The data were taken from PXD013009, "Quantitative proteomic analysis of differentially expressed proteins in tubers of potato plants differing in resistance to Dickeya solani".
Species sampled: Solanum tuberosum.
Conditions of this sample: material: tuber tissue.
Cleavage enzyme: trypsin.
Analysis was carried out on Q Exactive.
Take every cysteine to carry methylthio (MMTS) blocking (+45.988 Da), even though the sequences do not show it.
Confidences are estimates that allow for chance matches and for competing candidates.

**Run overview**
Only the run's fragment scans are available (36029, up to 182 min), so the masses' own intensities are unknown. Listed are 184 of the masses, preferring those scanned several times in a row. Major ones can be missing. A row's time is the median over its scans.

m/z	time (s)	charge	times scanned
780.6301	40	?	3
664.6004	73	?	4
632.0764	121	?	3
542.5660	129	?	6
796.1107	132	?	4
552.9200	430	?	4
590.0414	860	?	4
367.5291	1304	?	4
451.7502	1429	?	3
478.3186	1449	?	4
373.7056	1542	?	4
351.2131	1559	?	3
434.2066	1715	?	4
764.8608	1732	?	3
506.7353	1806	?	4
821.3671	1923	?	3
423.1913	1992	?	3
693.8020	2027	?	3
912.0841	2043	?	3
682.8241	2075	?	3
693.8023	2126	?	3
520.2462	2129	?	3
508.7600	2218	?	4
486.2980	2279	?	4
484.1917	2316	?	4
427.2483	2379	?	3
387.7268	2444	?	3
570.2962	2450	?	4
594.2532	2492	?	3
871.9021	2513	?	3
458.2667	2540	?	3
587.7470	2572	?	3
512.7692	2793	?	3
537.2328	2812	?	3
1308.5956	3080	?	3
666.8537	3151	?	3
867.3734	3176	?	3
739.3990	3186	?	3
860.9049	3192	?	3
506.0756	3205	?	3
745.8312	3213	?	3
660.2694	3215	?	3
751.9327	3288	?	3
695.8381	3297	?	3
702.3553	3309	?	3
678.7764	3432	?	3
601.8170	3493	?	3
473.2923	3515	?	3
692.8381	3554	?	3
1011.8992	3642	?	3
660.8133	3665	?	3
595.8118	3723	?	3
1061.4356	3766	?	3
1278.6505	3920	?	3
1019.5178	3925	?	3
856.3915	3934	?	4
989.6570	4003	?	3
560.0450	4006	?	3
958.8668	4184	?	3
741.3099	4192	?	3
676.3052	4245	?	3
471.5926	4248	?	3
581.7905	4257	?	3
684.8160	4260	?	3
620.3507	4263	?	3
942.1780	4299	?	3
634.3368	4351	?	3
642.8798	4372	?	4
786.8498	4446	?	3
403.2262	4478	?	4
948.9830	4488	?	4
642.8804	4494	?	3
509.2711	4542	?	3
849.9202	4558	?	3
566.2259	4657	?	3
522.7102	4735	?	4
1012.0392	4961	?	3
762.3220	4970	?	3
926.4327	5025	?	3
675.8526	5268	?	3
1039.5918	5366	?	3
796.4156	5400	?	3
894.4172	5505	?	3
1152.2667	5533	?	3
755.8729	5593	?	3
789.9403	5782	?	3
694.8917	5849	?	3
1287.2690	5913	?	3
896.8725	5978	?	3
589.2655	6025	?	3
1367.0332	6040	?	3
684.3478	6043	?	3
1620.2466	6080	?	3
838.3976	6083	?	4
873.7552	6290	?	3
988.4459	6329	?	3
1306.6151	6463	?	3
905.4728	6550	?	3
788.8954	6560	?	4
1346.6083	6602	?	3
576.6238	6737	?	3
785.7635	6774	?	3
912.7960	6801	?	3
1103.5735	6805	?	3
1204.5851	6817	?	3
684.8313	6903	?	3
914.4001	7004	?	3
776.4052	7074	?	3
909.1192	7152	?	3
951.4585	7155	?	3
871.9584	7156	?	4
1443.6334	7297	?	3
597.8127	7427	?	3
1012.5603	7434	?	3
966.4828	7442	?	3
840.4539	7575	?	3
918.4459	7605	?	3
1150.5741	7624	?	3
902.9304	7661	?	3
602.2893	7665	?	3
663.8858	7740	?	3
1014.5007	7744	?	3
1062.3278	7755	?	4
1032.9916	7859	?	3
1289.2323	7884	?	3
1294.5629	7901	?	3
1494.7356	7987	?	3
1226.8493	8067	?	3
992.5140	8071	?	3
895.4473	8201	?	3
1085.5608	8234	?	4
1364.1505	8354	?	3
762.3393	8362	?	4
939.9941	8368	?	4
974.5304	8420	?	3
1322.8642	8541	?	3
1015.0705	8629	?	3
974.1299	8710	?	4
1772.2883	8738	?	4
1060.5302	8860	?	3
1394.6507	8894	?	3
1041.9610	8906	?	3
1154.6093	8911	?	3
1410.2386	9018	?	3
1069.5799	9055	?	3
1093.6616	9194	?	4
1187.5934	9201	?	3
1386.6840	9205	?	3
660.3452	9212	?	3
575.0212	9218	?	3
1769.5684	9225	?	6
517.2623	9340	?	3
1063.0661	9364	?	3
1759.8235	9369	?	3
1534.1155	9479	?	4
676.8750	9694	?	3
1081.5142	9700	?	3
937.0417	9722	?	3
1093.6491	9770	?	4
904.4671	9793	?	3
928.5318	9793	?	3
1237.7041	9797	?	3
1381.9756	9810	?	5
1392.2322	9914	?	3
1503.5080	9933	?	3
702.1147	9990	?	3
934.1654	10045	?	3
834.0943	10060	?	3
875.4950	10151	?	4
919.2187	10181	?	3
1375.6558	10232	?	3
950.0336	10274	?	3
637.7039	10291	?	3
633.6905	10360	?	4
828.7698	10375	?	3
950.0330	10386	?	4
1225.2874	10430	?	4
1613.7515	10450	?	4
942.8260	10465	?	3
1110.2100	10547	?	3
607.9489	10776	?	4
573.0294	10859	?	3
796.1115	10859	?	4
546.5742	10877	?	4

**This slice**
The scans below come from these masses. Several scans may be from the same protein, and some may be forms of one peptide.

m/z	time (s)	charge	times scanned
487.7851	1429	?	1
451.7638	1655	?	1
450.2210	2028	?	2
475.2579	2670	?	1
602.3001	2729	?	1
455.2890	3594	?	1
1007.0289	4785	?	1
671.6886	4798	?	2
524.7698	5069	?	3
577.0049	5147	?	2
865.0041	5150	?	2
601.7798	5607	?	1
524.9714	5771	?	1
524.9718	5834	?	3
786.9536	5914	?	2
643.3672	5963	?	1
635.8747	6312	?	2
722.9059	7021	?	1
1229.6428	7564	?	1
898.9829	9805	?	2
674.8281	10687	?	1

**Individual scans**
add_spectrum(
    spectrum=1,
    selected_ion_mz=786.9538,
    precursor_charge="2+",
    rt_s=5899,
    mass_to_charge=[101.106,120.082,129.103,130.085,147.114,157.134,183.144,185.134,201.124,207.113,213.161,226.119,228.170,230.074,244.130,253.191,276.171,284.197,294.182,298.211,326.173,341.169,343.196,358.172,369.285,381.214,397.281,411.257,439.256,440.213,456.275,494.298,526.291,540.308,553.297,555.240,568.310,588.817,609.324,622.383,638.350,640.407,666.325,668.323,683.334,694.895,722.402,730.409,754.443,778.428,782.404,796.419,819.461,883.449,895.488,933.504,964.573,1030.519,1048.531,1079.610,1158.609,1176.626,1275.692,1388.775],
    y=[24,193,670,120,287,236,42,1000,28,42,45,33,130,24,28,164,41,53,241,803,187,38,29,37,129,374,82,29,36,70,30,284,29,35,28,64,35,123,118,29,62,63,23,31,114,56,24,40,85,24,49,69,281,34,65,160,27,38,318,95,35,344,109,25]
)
Putative peptide: LALVKDNPLDISFK (99%)
Ions assigned: b3 (298.211), y1-H2O (129.103), y3 (381.214), y10 (1176.626), y9 (1048.531), y1 (147.114), y4 (494.298), y7 (819.461), y2 (294.182), a2 (157.134), imm F (120.082), internal PLD (326.173), y8 (933.504), internal VK (228.170), a4 (369.285), y10²⁺ (588.817), y1-NH3 (130.085), y5 (609.324), y11 (1275.692), b10 (1079.610), b7 (754.443), b4 (397.281), internal DNPL (440.213), b6 (640.407), y11²⁺ (638.350), y12²⁺ (694.895), internal ALV (284.197), internal LV (213.161), y2-H2O (276.171), y13²⁺ (730.409), y9-H2O (1030.519), internal KDN (358.172), internal PLDI (439.256), b10²⁺ (540.308), y10-H2O (1158.609), internal VKD (343.196), internal KD (244.130), internal IS (201.124), y12 (1388.775), imm K (101.106), y6 (722.402)

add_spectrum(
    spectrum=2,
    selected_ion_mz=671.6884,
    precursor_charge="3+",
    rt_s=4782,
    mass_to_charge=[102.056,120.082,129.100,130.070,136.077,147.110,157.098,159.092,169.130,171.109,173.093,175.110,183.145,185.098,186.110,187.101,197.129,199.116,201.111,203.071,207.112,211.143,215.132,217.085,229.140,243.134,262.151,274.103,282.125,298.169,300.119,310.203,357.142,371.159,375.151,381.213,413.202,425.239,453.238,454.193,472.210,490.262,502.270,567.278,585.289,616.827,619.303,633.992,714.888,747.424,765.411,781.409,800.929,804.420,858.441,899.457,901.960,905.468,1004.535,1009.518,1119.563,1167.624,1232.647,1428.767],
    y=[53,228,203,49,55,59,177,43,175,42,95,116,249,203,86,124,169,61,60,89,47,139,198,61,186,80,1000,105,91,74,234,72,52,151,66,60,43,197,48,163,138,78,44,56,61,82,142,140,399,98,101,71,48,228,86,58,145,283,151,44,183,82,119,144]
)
Putative peptide: LPSDATPVLDVTGKELDSR (99%)
Ions assigned: y2 (262.151), y13²⁺ (714.888), y8 (905.468), internal PSD (300.119), y7 (804.420), internal PVLD (425.239), y10 (1119.563), internal PV (197.129), y9 (1004.535), internal PSDA (371.159), y17²⁺ (901.960), y13 (1428.767), y5 (619.303), y18³⁺ (633.992), b2 (211.143), y11 (1232.647), internal SDA (274.103), y14²⁺ (765.411), internal AT (173.093), y16²⁺ (858.441), y11²⁺ (616.827), internal EL (243.134), y4 (490.262), b8 (781.409), internal SDAT (375.151), b6 (585.289), b6-H2O (567.278), imm E (102.056), y15²⁺ (800.929), y8²⁺ (453.238), b10 (1009.518), b4 (413.202)

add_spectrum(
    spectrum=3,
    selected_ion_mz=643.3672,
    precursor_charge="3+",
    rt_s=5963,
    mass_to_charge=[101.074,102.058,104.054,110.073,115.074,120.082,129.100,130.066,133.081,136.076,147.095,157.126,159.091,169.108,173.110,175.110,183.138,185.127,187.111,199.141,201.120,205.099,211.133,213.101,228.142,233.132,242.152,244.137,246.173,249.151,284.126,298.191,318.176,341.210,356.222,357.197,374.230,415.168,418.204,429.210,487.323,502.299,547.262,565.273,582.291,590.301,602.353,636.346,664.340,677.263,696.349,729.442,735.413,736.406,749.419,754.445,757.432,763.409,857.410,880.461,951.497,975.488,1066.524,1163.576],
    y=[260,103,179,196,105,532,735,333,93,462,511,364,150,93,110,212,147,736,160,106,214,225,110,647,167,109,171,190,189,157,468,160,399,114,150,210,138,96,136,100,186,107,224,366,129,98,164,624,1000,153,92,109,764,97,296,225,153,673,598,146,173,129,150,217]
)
Putative peptide: LALVKDNPLDISFKQVQ (45%)
Ions assigned: b2 (185.127), y11-NH3²⁺ (636.346), imm F (120.082), b7 (754.445), y4 (502.299), y6 (736.406)

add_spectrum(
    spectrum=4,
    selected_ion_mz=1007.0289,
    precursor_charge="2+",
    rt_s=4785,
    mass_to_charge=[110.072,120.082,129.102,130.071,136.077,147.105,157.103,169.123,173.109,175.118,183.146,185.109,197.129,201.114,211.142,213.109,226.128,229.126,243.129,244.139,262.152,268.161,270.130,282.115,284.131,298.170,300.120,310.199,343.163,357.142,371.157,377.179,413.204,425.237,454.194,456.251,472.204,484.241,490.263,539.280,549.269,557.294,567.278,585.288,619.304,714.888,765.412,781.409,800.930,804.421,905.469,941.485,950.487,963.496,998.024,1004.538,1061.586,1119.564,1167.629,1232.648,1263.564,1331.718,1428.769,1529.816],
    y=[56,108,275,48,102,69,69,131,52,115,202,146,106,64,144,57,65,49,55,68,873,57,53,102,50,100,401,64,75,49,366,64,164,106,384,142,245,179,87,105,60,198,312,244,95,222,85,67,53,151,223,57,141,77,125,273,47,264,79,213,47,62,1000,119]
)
Same neutral mass as scan 2, in a different charge state and at about the same time. The peaks in common include that scan's y8, y9, y10, y11, y13, y13²⁺, y14²⁺ and y15²⁺.
Putative peptide: LPSDATPVLDVTGKELDSR (99%)
Ions assigned: y13 (1428.769), y2 (262.152), internal PSD (300.120), internal PSDA (371.157), b6-H2O (567.278), y9 (1004.538), y10 (1119.564), internal PSDAT (472.204), b6 (585.288), y8 (905.469), y13²⁺ (714.888), y11 (1232.648), a6 (557.294), b5 (484.241), b4 (413.204), y7 (804.421), b2 (211.142), y18²⁺ (950.487), precursor-H2O²⁺ (998.024), y14 (1529.816), y1 (175.118), internal PVLD (425.237), internal PV (197.129), y5 (619.304), y4 (490.263), y14²⁺ (765.412), y2-H2O (244.139), b8 (781.409), y3 (377.179), y12 (1331.718), y18-H2O²⁺ (941.485), y15²⁺ (800.930)

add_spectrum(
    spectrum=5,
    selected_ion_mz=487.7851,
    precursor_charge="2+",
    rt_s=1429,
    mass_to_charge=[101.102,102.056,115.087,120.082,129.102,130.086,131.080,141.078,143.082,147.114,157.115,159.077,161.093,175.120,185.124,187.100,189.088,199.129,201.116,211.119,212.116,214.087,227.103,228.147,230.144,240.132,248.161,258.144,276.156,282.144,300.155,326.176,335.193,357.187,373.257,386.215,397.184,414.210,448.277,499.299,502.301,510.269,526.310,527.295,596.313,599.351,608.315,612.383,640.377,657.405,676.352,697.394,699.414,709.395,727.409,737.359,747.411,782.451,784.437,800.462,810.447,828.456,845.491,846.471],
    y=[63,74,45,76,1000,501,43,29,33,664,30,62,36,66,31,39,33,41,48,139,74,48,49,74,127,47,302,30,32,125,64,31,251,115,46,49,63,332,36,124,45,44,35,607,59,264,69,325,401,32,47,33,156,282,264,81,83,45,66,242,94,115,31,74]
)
Putative peptide: ARGEIISTK (99%)
Ions assigned: y1-H2O (129.102), y1 (147.114), b5 (527.295), y1-NH3 (130.086), b6 (640.377), b4 (414.210), a6 (612.383), y2 (248.161), b7-H2O (709.395), b7 (727.409), y3 (335.193), a8 (800.462), a7 (699.414), b2-NH3 (211.119), internal GEI-H2O (282.144), a5 (499.299), b8 (828.456), b8-H2O (810.447), b2 (228.147), imm E (102.056), internal GEI (300.155), b4-NH3 (397.184), a4 (386.215), b5-NH3 (510.269), y4 (448.277), internal ST-CO (161.093), internal ST (189.088)
Another precursor seems to contribute: REAPPGEKPEVVR/3 at m/z 488.60, with y1 (175.120), b3 (357.187), y3 (373.257), y4 (502.301), y5 (599.351), b6 (608.315), b7 (737.359)

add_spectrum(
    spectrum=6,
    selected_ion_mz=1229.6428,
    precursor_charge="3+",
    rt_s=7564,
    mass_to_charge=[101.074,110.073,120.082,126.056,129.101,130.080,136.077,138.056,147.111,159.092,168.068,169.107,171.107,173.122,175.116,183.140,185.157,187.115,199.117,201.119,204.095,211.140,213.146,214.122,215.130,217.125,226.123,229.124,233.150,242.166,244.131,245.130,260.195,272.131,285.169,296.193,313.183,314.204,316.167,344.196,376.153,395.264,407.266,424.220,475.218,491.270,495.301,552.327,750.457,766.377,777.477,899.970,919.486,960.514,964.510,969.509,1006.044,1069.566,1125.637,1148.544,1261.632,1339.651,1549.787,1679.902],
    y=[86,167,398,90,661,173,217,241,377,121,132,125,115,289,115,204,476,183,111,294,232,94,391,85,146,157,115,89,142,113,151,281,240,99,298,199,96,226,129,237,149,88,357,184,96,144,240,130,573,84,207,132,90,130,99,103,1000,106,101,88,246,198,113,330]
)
Putative peptide: RQPLGPKPGFMVGGATLETVTPIPYDVVNDLKGGY (90%)
Ions assigned: imm F (120.082), b2 (285.169), b4 (495.301), imm Y (136.077), b7 (777.477), y12 (1339.651), y4 (424.220), b19-H2O²⁺ (960.514), b5 (552.327), y14 (1549.787), b21²⁺ (1069.566), b19²⁺ (969.509), y9 (964.510), y7 (766.377)

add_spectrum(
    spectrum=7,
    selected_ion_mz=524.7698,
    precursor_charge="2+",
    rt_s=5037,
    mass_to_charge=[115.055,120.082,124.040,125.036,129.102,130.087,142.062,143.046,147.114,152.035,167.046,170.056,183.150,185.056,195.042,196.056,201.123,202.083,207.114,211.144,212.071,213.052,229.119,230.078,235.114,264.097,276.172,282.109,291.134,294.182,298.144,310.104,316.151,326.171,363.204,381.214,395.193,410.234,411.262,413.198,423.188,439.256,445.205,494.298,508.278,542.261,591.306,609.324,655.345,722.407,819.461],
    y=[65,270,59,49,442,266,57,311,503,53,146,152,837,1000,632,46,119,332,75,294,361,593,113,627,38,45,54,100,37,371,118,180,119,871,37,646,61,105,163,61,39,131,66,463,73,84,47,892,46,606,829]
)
Against scan 1, this peptide measures about 524.37 Da lighter. Recurring here: scan 1's y1, y2, y3, y4, y5, y6 and y7. Moved by the same mass: that scan's b7 to 230.078 (b2 here).
Putative peptide: DNPLDISFK (95%)
Ions assigned: y5 (609.324), internal PLD (326.171), internal PL-CO (183.150), y7 (819.461), y3 (381.214), b2 (230.078), y6 (722.407), b2-NH3 (213.052), y1 (147.114), y4 (494.298), y1-H2O (129.102), y2 (294.182), a2 (202.083), internal PL (211.144), imm F (120.082), y1-NH3 (130.087), b3-NH3 (310.104), internal PLDI (439.256), internal IS (201.123), internal DIS (316.151), internal LD (229.119), y7²⁺ (410.234), y2-H2O (276.172), b4-NH3 (423.188), y3-H2O (363.204)

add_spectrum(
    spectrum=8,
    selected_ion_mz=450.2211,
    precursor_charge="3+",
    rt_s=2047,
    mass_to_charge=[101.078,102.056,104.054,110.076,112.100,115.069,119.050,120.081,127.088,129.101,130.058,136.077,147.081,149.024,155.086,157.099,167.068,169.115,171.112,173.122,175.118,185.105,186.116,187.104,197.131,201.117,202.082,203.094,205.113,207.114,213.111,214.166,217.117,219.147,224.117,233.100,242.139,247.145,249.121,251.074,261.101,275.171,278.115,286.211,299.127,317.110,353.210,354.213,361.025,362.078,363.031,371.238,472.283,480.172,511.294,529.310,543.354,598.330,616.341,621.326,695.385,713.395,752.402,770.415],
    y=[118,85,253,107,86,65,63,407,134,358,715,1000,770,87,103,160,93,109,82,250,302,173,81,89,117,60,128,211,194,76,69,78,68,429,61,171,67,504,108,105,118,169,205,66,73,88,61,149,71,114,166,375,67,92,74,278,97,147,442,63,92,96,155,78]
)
Putative peptide: YNSDVGPSGTPVR (99%)
Ions assigned: imm Y (136.077), y6 (616.341), y3 (371.238), y1 (175.118), y5 (529.310), b2 (278.115), y8-H2O (752.402), y3-NH3 (354.213), y6-H2O (598.330), y7 (713.395), b4 (480.172), y7-H2O (695.385), internal NSD (317.110), y8 (770.415), y5-H2O (511.294), y4 (472.283)

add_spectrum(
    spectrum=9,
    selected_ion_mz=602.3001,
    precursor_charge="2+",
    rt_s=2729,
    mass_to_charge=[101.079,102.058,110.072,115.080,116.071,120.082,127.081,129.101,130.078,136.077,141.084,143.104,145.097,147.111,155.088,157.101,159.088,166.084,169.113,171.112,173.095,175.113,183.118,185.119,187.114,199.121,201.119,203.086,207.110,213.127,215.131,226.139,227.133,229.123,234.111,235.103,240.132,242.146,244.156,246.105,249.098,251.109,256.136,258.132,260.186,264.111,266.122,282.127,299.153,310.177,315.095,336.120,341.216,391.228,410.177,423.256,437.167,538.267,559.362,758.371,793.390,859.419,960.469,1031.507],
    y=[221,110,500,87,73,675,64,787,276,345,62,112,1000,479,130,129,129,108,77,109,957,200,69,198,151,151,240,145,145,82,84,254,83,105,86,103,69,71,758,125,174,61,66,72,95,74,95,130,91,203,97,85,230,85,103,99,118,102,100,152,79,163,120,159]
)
Putative peptide: TAATTGYDIYK (95%)
Ions assigned: a2 (145.097), b2 (173.095), y1-H2O (129.101), y1 (147.111), imm Y (136.077), y2 (310.177), y7 (859.419), y9 (1031.507), y6 (758.371), y8 (960.469), internal TGYD (437.167), y3 (423.256), internal GYD (336.120)

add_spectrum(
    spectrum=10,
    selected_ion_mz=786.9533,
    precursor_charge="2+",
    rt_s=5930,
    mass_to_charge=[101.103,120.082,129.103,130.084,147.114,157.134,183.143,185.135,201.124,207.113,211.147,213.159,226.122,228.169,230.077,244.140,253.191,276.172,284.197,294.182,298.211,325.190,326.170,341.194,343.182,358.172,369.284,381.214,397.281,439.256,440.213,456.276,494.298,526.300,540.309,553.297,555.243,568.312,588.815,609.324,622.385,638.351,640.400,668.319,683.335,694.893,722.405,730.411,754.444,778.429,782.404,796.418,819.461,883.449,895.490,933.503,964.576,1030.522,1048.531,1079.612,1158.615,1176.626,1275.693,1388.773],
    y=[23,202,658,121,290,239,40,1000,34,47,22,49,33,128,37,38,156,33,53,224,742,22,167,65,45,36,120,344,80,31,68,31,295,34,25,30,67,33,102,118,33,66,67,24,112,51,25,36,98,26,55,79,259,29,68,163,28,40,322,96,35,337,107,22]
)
Same precursor as scan 1. Shared peaks include that scan's y9, y10, y10²⁺, y11, y11²⁺, y12, y12²⁺ and y13²⁺.
Putative peptide: LALVKDNPLDISFK (99%)
Ions assigned: b3 (298.211), y1-H2O (129.103), y3 (381.214), y10 (1176.626), y9 (1048.531), y4 (494.298), y1 (147.114), y7 (819.461), a2 (157.134), y2 (294.182), imm F (120.082), internal PLD (326.170), y8 (933.503), internal VK (228.169), y1-NH3 (130.084), a4 (369.284), y5 (609.324), y11 (1275.693), y10²⁺ (588.815), b7 (754.444), b10 (1079.612), b4 (397.281), internal DNPL (440.213), b6 (640.400), y11²⁺ (638.351), internal ALV (284.197), y12²⁺ (694.893), internal LV (213.159), y9-H2O (1030.522), internal DN (230.077), internal KDN (358.172), y13²⁺ (730.411), y10-H2O (1158.615), internal IS (201.124), y2-H2O (276.172), internal PLDI (439.256), b9 (964.576), y6 (722.405), b10²⁺ (540.309), y12 (1388.773)

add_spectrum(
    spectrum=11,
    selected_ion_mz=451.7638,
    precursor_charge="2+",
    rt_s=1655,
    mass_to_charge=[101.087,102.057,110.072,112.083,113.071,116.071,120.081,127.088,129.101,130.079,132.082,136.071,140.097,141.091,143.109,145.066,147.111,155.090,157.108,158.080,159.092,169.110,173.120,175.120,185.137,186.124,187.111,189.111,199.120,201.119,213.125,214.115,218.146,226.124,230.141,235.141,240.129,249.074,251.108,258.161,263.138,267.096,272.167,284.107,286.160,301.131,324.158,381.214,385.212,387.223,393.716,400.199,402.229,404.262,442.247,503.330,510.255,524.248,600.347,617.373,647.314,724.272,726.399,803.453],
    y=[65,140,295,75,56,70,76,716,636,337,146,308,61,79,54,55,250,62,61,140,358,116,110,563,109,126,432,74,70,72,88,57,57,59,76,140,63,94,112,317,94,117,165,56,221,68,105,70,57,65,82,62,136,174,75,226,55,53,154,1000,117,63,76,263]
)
Putative peptide: VWNVTKR (98%)
Ions assigned: y5 (617.373), y1 (175.120), imm W (159.092), a2 (258.161), y6 (803.453), y4 (503.330), y3 (404.262), y5-NH3 (600.347), y6²⁺ (402.229), y6-NH3²⁺ (393.716), b3 (400.199), y1-H2O (157.108)

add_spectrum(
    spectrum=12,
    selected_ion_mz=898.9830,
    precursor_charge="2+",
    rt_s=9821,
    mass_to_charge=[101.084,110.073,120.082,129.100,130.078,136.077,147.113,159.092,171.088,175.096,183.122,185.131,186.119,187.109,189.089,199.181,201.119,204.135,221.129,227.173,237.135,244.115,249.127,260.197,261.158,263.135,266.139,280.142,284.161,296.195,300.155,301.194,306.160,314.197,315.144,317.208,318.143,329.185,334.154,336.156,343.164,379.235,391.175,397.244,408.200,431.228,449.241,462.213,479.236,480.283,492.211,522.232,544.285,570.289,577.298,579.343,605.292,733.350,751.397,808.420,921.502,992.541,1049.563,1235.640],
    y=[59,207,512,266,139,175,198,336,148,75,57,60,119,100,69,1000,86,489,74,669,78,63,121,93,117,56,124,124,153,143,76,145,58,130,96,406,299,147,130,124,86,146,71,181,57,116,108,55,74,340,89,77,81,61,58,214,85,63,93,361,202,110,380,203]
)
Putative peptide: IISTFWGALGGDVYLGK (99%)
Ions assigned: a2 (199.181), b2 (227.173), imm F (120.082), y2 (204.135), y11 (1049.563), y8 (808.420), y4 (480.283), imm W (159.092), internal STF-H2O (318.143), y1-H2O (129.100), y5 (579.343), y12 (1235.640), y9 (921.502), y1 (147.113), b4-H2O (397.244), imm Y (136.077), b3-H2O (296.195), internal FW (334.154), internal STF (336.156), y10 (992.541), internal ISTF (449.241), y2-NH3 (187.109), internal WGA (315.144), y7 (751.397), internal STFW (522.232), internal FWG (391.175), internal FW-CO (306.160), internal FWGA (462.213)

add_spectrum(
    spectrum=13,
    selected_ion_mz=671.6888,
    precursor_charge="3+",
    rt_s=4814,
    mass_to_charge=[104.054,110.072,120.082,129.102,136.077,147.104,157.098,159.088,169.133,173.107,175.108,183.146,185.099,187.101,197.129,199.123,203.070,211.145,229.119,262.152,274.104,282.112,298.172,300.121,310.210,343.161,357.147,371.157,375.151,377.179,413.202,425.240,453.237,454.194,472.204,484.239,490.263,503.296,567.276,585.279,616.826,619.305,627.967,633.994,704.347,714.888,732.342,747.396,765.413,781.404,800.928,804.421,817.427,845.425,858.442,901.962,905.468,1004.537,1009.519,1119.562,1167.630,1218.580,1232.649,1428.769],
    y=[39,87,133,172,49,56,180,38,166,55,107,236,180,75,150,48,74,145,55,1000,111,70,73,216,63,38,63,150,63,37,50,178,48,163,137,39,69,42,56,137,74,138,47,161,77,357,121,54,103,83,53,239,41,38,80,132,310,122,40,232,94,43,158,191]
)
The same precursor as scan 2. The peaks in common include that scan's y11²⁺, y13, y13²⁺, y14²⁺, y15²⁺, y16²⁺, y17²⁺ and y18³⁺.
Putative peptide: LPSDATPVLDVTGKELDSR (99%)
Ions assigned: y2 (262.152), y13²⁺ (714.888), y8 (905.468), y7 (804.421), y10 (1119.562), internal PSD (300.121), y13 (1428.769), internal PVLD (425.240), internal PV-CO (169.133), y18³⁺ (633.994), y11 (1232.649), internal PSDA (371.157), internal PV (197.129), b2 (211.145), y5 (619.305), internal PSDAT (472.204), y17²⁺ (901.962), y9 (1004.537), internal SDA (274.104), y14²⁺ (765.413), b8 (781.404), y16²⁺ (858.442), y11²⁺ (616.826), y4 (490.263), internal PVL (310.210), internal SDAT (375.151), b6-H2O (567.276), internal LD (229.119), y6 (747.396), y15²⁺ (800.928), b4 (413.202), y8²⁺ (453.237), b10 (1009.519), b5 (484.239), y3 (377.179)

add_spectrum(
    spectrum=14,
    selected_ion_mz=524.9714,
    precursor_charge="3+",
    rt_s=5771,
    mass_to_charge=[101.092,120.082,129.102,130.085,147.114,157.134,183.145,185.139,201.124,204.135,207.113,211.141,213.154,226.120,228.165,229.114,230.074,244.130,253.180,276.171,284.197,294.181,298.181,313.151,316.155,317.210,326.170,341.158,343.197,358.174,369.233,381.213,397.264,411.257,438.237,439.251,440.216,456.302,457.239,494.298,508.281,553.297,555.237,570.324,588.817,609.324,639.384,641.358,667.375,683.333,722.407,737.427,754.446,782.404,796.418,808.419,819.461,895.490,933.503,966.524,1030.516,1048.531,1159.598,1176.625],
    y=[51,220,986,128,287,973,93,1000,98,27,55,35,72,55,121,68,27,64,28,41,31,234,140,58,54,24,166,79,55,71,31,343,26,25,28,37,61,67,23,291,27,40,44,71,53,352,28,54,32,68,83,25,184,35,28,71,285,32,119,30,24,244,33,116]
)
Same neutral mass as scan 10, in a different charge state, but 3 min earlier. Shared peaks include that scan's y4, y5, y6, y7, y8, y9, y10 and y10²⁺.
Putative peptide: LALVKDNPLDISFK (98%)
Ions assigned: y1-H2O (129.102), a2 (157.134), y5 (609.324), y3 (381.213), y4 (494.298), y1 (147.114), y7 (819.461), y9 (1048.531), y2 (294.181), imm F (120.082), b7 (754.446), internal PLD (326.170), y1-NH3 (130.085), y8 (933.503), y10 (1176.625), internal IS (201.124), y6 (722.407), internal KDN (358.174), internal KD (244.130), internal DNPL (440.216), internal VKD (343.197), y10²⁺ (588.817), y2-H2O (276.171), y10-NH3 (1159.598), internal ALV (284.197), y9-H2O (1030.516), internal VKDN (457.239)

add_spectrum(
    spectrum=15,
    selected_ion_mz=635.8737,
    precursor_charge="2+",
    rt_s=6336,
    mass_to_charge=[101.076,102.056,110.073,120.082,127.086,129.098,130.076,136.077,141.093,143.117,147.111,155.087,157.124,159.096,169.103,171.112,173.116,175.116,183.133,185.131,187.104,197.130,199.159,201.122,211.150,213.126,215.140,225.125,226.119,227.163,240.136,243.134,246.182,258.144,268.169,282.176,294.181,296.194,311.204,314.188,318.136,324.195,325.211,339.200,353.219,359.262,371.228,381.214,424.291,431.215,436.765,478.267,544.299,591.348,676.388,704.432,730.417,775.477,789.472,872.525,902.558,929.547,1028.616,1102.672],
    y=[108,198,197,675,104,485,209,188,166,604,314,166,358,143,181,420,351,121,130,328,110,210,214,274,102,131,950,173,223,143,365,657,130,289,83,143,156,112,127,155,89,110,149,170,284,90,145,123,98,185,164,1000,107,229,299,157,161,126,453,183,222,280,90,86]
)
Putative peptide: ELVGPALLPSFK (99%)
Ions assigned: y4 (478.267), a2 (215.140), imm F (120.082), b2 (243.134), y1 (147.111), y9 (929.547), y5 (591.348), internal GPA (226.119), a1 (102.056), y8 (872.525), b2-H2O (225.125), y8²⁺ (436.765), y6 (704.432), y2 (294.181), y7 (775.477), y3 (381.214), b3-H2O (324.195), y10 (1028.616)

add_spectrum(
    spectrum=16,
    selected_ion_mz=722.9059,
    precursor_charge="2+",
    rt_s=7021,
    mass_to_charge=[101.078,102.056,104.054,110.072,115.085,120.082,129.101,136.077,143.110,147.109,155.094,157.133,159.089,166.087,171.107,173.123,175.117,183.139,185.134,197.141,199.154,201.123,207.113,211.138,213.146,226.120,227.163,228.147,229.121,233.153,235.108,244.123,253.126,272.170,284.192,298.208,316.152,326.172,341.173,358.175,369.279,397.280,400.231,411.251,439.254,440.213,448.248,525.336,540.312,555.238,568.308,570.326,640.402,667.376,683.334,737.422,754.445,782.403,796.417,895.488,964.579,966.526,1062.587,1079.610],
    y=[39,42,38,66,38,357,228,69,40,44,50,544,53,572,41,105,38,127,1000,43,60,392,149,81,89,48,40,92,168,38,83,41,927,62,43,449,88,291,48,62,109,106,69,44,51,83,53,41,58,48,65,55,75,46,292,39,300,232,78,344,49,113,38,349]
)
Compared with scan 10, this peptide measures about 128.09 Da lighter. The peaks in common include that scan's b3, b4, b6, b7, b9, b10 and b10²⁺. Moved by the same mass: that scan's y2 to 166.087 (y1 here).
Putative peptide: LALVKDNPLDISF (99%)
Ions assigned: y1 (166.087), a2 (157.133), b3 (298.208), imm F (120.082), b10 (1079.610), b7 (754.445), internal PLD (326.172), b4 (397.280), internal DIS (316.152), internal DNPL (440.213), y2-H2O (235.108), b6 (640.402), internal KDN (358.175), b10²⁺ (540.312), internal PLDI (439.254), b9 (964.579), b7-NH3 (737.422), b10-NH3 (1062.587)

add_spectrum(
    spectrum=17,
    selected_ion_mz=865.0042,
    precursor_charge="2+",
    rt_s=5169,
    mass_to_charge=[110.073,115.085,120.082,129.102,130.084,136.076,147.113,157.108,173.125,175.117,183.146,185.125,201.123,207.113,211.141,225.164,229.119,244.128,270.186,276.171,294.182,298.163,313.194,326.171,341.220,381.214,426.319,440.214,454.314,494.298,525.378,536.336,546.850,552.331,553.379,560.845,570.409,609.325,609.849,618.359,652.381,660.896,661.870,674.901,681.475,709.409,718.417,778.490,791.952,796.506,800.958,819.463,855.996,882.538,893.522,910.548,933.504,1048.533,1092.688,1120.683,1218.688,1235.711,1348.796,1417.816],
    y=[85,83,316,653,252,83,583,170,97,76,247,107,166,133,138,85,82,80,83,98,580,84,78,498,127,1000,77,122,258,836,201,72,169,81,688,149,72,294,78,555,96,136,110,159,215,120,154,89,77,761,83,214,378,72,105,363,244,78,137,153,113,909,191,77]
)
Compared with scan 1, this peptide measures about 156.10 Da heavier. Shared peaks include scan 1's y1, y2, y3, y4, y5, y7, y8 and y9. Moved by the same mass: that scan's b3 to 454.314 (b4 here), b4 to 553.379 (b5 here), b6 to 796.506 (b7 here), b7 to 910.548 (b8 here), b10 to 1235.711 (b11 here).
Putative peptide: RLALVKDNPLDISFK (99%)
Ions assigned: y3 (381.214), b11 (1235.711), y4 (494.298), b7 (796.506), b5 (553.379), y1-H2O (129.102), y1 (147.113), y2 (294.182), b11²⁺ (618.359), internal PLD (326.171), precursor-H2O²⁺ (855.996), b8 (910.548), imm F (120.082), y5 (609.325), b4 (454.314), y1-NH3 (130.084), y8 (933.504), b6 (681.475), y7 (819.463), b12 (1348.796), internal IS (201.123), b12²⁺ (674.901), b13²⁺ (718.417), b10 (1120.683), b10²⁺ (560.845), a10 (1092.688), internal DNPL (440.214), b13-H2O²⁺ (709.409), b11-NH3 (1218.688), b8-NH3 (893.522), y2-H2O (276.171), b7-H2O (778.490), internal LD (229.119), b10-NH3²⁺ (552.331), internal KD (244.128), b11-NH3²⁺ (609.849), y9 (1048.533), a4 (426.319), b13-H2O (1417.816), b14²⁺ (791.952)

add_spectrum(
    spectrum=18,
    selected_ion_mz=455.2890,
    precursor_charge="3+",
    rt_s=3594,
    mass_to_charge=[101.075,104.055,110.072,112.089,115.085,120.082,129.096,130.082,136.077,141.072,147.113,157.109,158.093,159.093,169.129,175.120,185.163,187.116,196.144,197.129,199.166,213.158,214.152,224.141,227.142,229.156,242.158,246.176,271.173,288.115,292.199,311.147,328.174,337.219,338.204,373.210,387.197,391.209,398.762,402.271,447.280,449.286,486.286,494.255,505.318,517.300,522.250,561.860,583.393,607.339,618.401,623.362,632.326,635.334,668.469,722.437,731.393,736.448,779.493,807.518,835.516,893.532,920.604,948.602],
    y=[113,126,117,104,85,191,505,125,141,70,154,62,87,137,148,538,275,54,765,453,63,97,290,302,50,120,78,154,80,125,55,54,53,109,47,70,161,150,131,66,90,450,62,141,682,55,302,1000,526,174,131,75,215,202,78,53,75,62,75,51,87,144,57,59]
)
Putative peptide: QLLVNGRPVVIR (98%)
Ions assigned: y10²⁺ (561.860), y9²⁺ (505.318), y1 (175.120), y5 (583.393), internal PV (197.129), precursor-H2O³⁺ (449.286), b2-H2O (224.141), a2 (214.152), y8-NH3 (893.532), y7²⁺ (398.762), y11²⁺ (618.401), imm R-NH3 (112.089), internal LV (213.158), y1-NH3 (158.093), y7-NH3 (779.493), y1-H2O (157.109), y5²⁺ (292.199), internal NGR (328.174), b3-NH3 (338.204)

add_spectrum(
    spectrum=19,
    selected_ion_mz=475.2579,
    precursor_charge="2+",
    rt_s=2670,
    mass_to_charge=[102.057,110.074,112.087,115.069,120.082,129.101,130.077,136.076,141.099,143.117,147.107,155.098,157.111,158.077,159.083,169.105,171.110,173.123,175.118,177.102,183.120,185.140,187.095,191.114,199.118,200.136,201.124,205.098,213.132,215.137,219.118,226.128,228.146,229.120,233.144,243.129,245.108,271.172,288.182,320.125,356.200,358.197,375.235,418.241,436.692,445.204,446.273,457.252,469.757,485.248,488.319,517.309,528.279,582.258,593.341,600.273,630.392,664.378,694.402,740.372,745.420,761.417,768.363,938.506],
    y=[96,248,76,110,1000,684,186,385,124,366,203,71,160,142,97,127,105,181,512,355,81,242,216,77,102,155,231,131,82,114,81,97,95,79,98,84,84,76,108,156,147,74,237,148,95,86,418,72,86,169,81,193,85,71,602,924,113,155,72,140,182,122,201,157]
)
Putative peptide: GFDLVKDR (85%)
Ions assigned: imm F (120.082), y1 (175.118), a2 (177.102), y4 (517.309), y6 (745.420), b3 (320.125), y3 (418.241), b2 (205.098), y5 (630.392), imm R-NH3 (112.087)

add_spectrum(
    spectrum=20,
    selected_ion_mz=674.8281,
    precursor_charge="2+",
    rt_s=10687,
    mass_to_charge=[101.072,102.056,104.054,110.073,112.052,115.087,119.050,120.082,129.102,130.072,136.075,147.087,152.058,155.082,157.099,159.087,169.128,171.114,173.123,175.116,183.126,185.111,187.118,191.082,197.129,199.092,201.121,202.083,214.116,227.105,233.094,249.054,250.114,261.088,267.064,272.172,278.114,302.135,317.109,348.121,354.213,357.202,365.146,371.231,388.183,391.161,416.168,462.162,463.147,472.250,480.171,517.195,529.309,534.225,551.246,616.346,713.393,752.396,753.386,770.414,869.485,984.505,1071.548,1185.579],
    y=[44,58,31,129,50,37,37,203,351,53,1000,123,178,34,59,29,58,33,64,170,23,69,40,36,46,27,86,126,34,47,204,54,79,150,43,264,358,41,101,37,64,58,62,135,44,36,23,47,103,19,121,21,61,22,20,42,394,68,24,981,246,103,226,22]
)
The same neutral mass as scan 8, in a different charge state, but 144 min later. Recurring here: scan 8's b2, b4, y1, y5, y6, y7 and y8.
Putative peptide: YNSDVGPSGTPVR (99%)
Ions assigned: imm Y (136.075), y8 (770.414), y7 (713.393), b2 (278.114), y9 (869.485), y11 (1071.548), y1 (175.116), b2-NH3 (261.088), internal NS (202.083), b4 (480.171), y10 (984.505), b4-NH3 (463.147), internal NSD (317.109), a2 (250.114), y8-H2O (752.396), y3-NH3 (354.213), b3 (365.146), y5 (529.309), y7²⁺ (357.202), b4-H2O (462.162), internal PV (197.129), y6 (616.346), internal SDV (302.135), b3-NH3 (348.121), internal GP (155.082), y8-NH3 (753.386), y12 (1185.579)

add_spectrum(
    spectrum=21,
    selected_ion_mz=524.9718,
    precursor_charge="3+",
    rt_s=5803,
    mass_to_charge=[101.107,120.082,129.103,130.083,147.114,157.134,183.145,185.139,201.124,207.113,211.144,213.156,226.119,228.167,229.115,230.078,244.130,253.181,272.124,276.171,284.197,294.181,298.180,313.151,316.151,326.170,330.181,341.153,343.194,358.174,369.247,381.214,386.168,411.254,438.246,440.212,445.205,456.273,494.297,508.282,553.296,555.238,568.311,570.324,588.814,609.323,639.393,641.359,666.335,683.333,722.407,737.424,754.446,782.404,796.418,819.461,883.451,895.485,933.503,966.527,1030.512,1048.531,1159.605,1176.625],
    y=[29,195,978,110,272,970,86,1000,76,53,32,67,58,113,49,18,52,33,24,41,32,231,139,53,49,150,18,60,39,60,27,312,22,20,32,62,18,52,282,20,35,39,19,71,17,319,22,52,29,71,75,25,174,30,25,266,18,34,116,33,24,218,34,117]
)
The same neutral mass as scan 1, at another charge, but 2 min earlier. The peaks in common include that scan's y4, y5, y6, y7, y8, y9, y10 and y10²⁺.
Putative peptide: LALVKDNPLDISFK (98%)
Ions assigned: y1-H2O (129.103), a2 (157.134), y5 (609.323), y3 (381.214), y4 (494.297), y1 (147.114), y7 (819.461), y2 (294.181), y9 (1048.531), imm F (120.082), b7 (754.446), internal PLD (326.170), y10 (1176.625), y8 (933.503), internal IS (201.124), y6 (722.407), internal DNPL (440.212), internal KDN (358.174), internal KD (244.130), internal DIS (316.151), y2-H2O (276.171), y10-NH3 (1159.605), internal PL (211.144), internal ALV (284.197), imm K (101.107), b7-NH3 (737.424), y9-H2O (1030.512), internal DN (230.078), y10²⁺ (588.814)

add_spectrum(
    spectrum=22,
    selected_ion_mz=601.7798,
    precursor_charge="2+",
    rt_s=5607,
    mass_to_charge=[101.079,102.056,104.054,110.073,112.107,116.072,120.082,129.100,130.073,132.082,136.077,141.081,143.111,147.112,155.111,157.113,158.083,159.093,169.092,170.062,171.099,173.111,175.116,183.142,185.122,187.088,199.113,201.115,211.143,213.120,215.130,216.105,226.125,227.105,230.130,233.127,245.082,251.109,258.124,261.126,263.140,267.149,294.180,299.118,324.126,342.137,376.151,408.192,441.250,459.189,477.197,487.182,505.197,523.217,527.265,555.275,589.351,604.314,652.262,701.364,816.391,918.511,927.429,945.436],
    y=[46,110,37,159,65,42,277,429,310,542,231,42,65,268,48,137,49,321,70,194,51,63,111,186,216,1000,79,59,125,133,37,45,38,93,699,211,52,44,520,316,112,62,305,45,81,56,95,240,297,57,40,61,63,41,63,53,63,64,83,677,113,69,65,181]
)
Putative peptide: AWEDPYFFK (99%)
Ions assigned: a2 (230.130), y5 (701.364), b2 (258.124), imm W (159.093), y2 (294.180), y3 (441.250), imm F (120.082), y1 (147.112), internal PYF (408.192), imm Y (136.077), y7 (945.436), y6 (816.391), imm E (102.056), internal DPY (376.151), y7-H2O (927.429), y4 (604.314), internal DPYF (523.217)

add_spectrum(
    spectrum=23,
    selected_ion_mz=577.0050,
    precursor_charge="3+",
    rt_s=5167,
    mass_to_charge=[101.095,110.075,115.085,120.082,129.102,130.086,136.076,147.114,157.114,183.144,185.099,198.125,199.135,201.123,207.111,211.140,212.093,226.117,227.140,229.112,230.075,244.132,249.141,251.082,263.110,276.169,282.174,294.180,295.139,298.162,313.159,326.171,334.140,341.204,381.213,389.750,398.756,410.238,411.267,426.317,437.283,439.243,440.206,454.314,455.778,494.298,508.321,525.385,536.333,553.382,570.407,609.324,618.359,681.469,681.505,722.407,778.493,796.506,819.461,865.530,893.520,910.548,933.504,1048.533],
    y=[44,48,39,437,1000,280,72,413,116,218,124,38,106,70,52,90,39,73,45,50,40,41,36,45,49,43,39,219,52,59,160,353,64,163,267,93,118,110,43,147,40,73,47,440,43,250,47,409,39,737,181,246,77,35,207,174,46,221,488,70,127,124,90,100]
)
Same neutral mass as scan 17, at another charge and at about the same time. Shared peaks include that scan's y1, y2, y3, y4, y5, y7, y8 and y9.
Putative peptide: RLALVKDNPLDISFK (99%)
Ions assigned: y1-H2O (129.102), b5 (553.382), y7 (819.461), b4 (454.314), imm F (120.082), y1 (147.114), a5 (525.385), internal PLD (326.171), y1-NH3 (130.086), y3 (381.213), y4 (494.298), y5 (609.324), b7 (796.506), y2 (294.180), y6 (722.407), a4 (426.317), b8-NH3 (893.520), b8 (910.548), b7²⁺ (398.756), y7²⁺ (410.238), y9 (1048.533), b7-H2O²⁺ (389.750), y8 (933.504), b11²⁺ (618.359), internal IS (201.123), b7-H2O (778.493), b8²⁺ (455.778), y2-H2O (276.169), internal KD (244.132), b4-NH3 (437.283), internal DN (230.075)

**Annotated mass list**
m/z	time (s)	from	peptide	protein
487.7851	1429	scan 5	ARGEIISTK	60S ribosomal protein L21 (A0ABQ7WHW8)
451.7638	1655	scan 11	VWNVTKR	60S ribosomal protein L21 (A0ABQ7WHW8)
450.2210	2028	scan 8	YNSDVGPSGTPVR	Serine protease inhibitor 1 (P58514) (or a close relative)
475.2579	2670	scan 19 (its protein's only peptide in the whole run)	GFDLVKDR	Splicing factor U2af large subunit (A0ABQ7VTR0) (rests on one peptide)
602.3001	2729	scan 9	TAATTGYDIYK	beta-galactosidase (A0ABQ7U776)
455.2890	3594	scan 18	QLLVNGRPVVIR	beta-galactosidase (A0ABQ7U776)
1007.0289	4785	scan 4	LPSDATPVLDVTGKELDSR	Serine protease inhibitor 1 (P58514)
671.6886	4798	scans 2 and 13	LPSDATPVLDVTGKELDSR	Serine protease inhibitor 1 (P58514)
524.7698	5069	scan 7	DNPLDISFK	Serine protease inhibitor 1 (P58514)
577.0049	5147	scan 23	RLALVKDNPLDISFK	Serine protease inhibitor 1 (P58514)
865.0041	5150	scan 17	RLALVKDNPLDISFK	Serine protease inhibitor 1 (P58514)
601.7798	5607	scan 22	AWEDPYFFK	beta-galactosidase (A0ABQ7U776)
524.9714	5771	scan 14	LALVKDNPLDISFK	Serine protease inhibitor 1 (P58514)
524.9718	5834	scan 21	LALVKDNPLDISFK	Serine protease inhibitor 1 (P58514)
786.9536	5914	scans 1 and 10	LALVKDNPLDISFK	Serine protease inhibitor 1 (P58514)
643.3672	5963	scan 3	LALVKDNPLDISFKQVQ (only a guess)	Serine protease inhibitor 1 (P58514), if the peptide is right
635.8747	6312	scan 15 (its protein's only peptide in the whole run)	ELVGPALLPSFK	UDP-arabinopyranose mutase (A0ABQ7V203) (rests on one peptide)
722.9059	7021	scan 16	LALVKDNPLDISF	Serine protease inhibitor 1 (P58514)
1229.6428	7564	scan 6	RQPLGPKPGFMVGGATLETVTPIPYDVVNDLKGGY	60S ribosomal protein L21 (A0ABQ7WHW8)
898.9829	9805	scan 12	IISTFWGALGGDVYLGK	Serine protease inhibitor 1 (P58514)
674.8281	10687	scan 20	YNSDVGPSGTPVR	Serine protease inhibitor 1 (P58514) (or a close relative)

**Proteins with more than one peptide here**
- Scans 1, 2, 4, 7, 8, 10, 12, 13, 14, 16, 17, 20, 21 and 23: 7 peptides of Serine protease inhibitor 1 (P58514). These scans cover residues 29-47, 52-68, 83-95 and 204-218 of its 221 residues. 1 of the peptides could also come from a close relative. Scan 3 may belong here too.
- Scans 5, 6 and 11: 3 peptides of 60S ribosomal protein L21 (KY290_006263, A0ABQ7WHW8). These scans cover residues 64-70 and 121-164 of its 164 residues.
- Scans 9, 18 and 22: 3 peptides of beta-galactosidase (KY290_035185, A0ABQ7U776). These scans cover residues 51-59, 428-439 and 1127-1137 of its 1143 residues.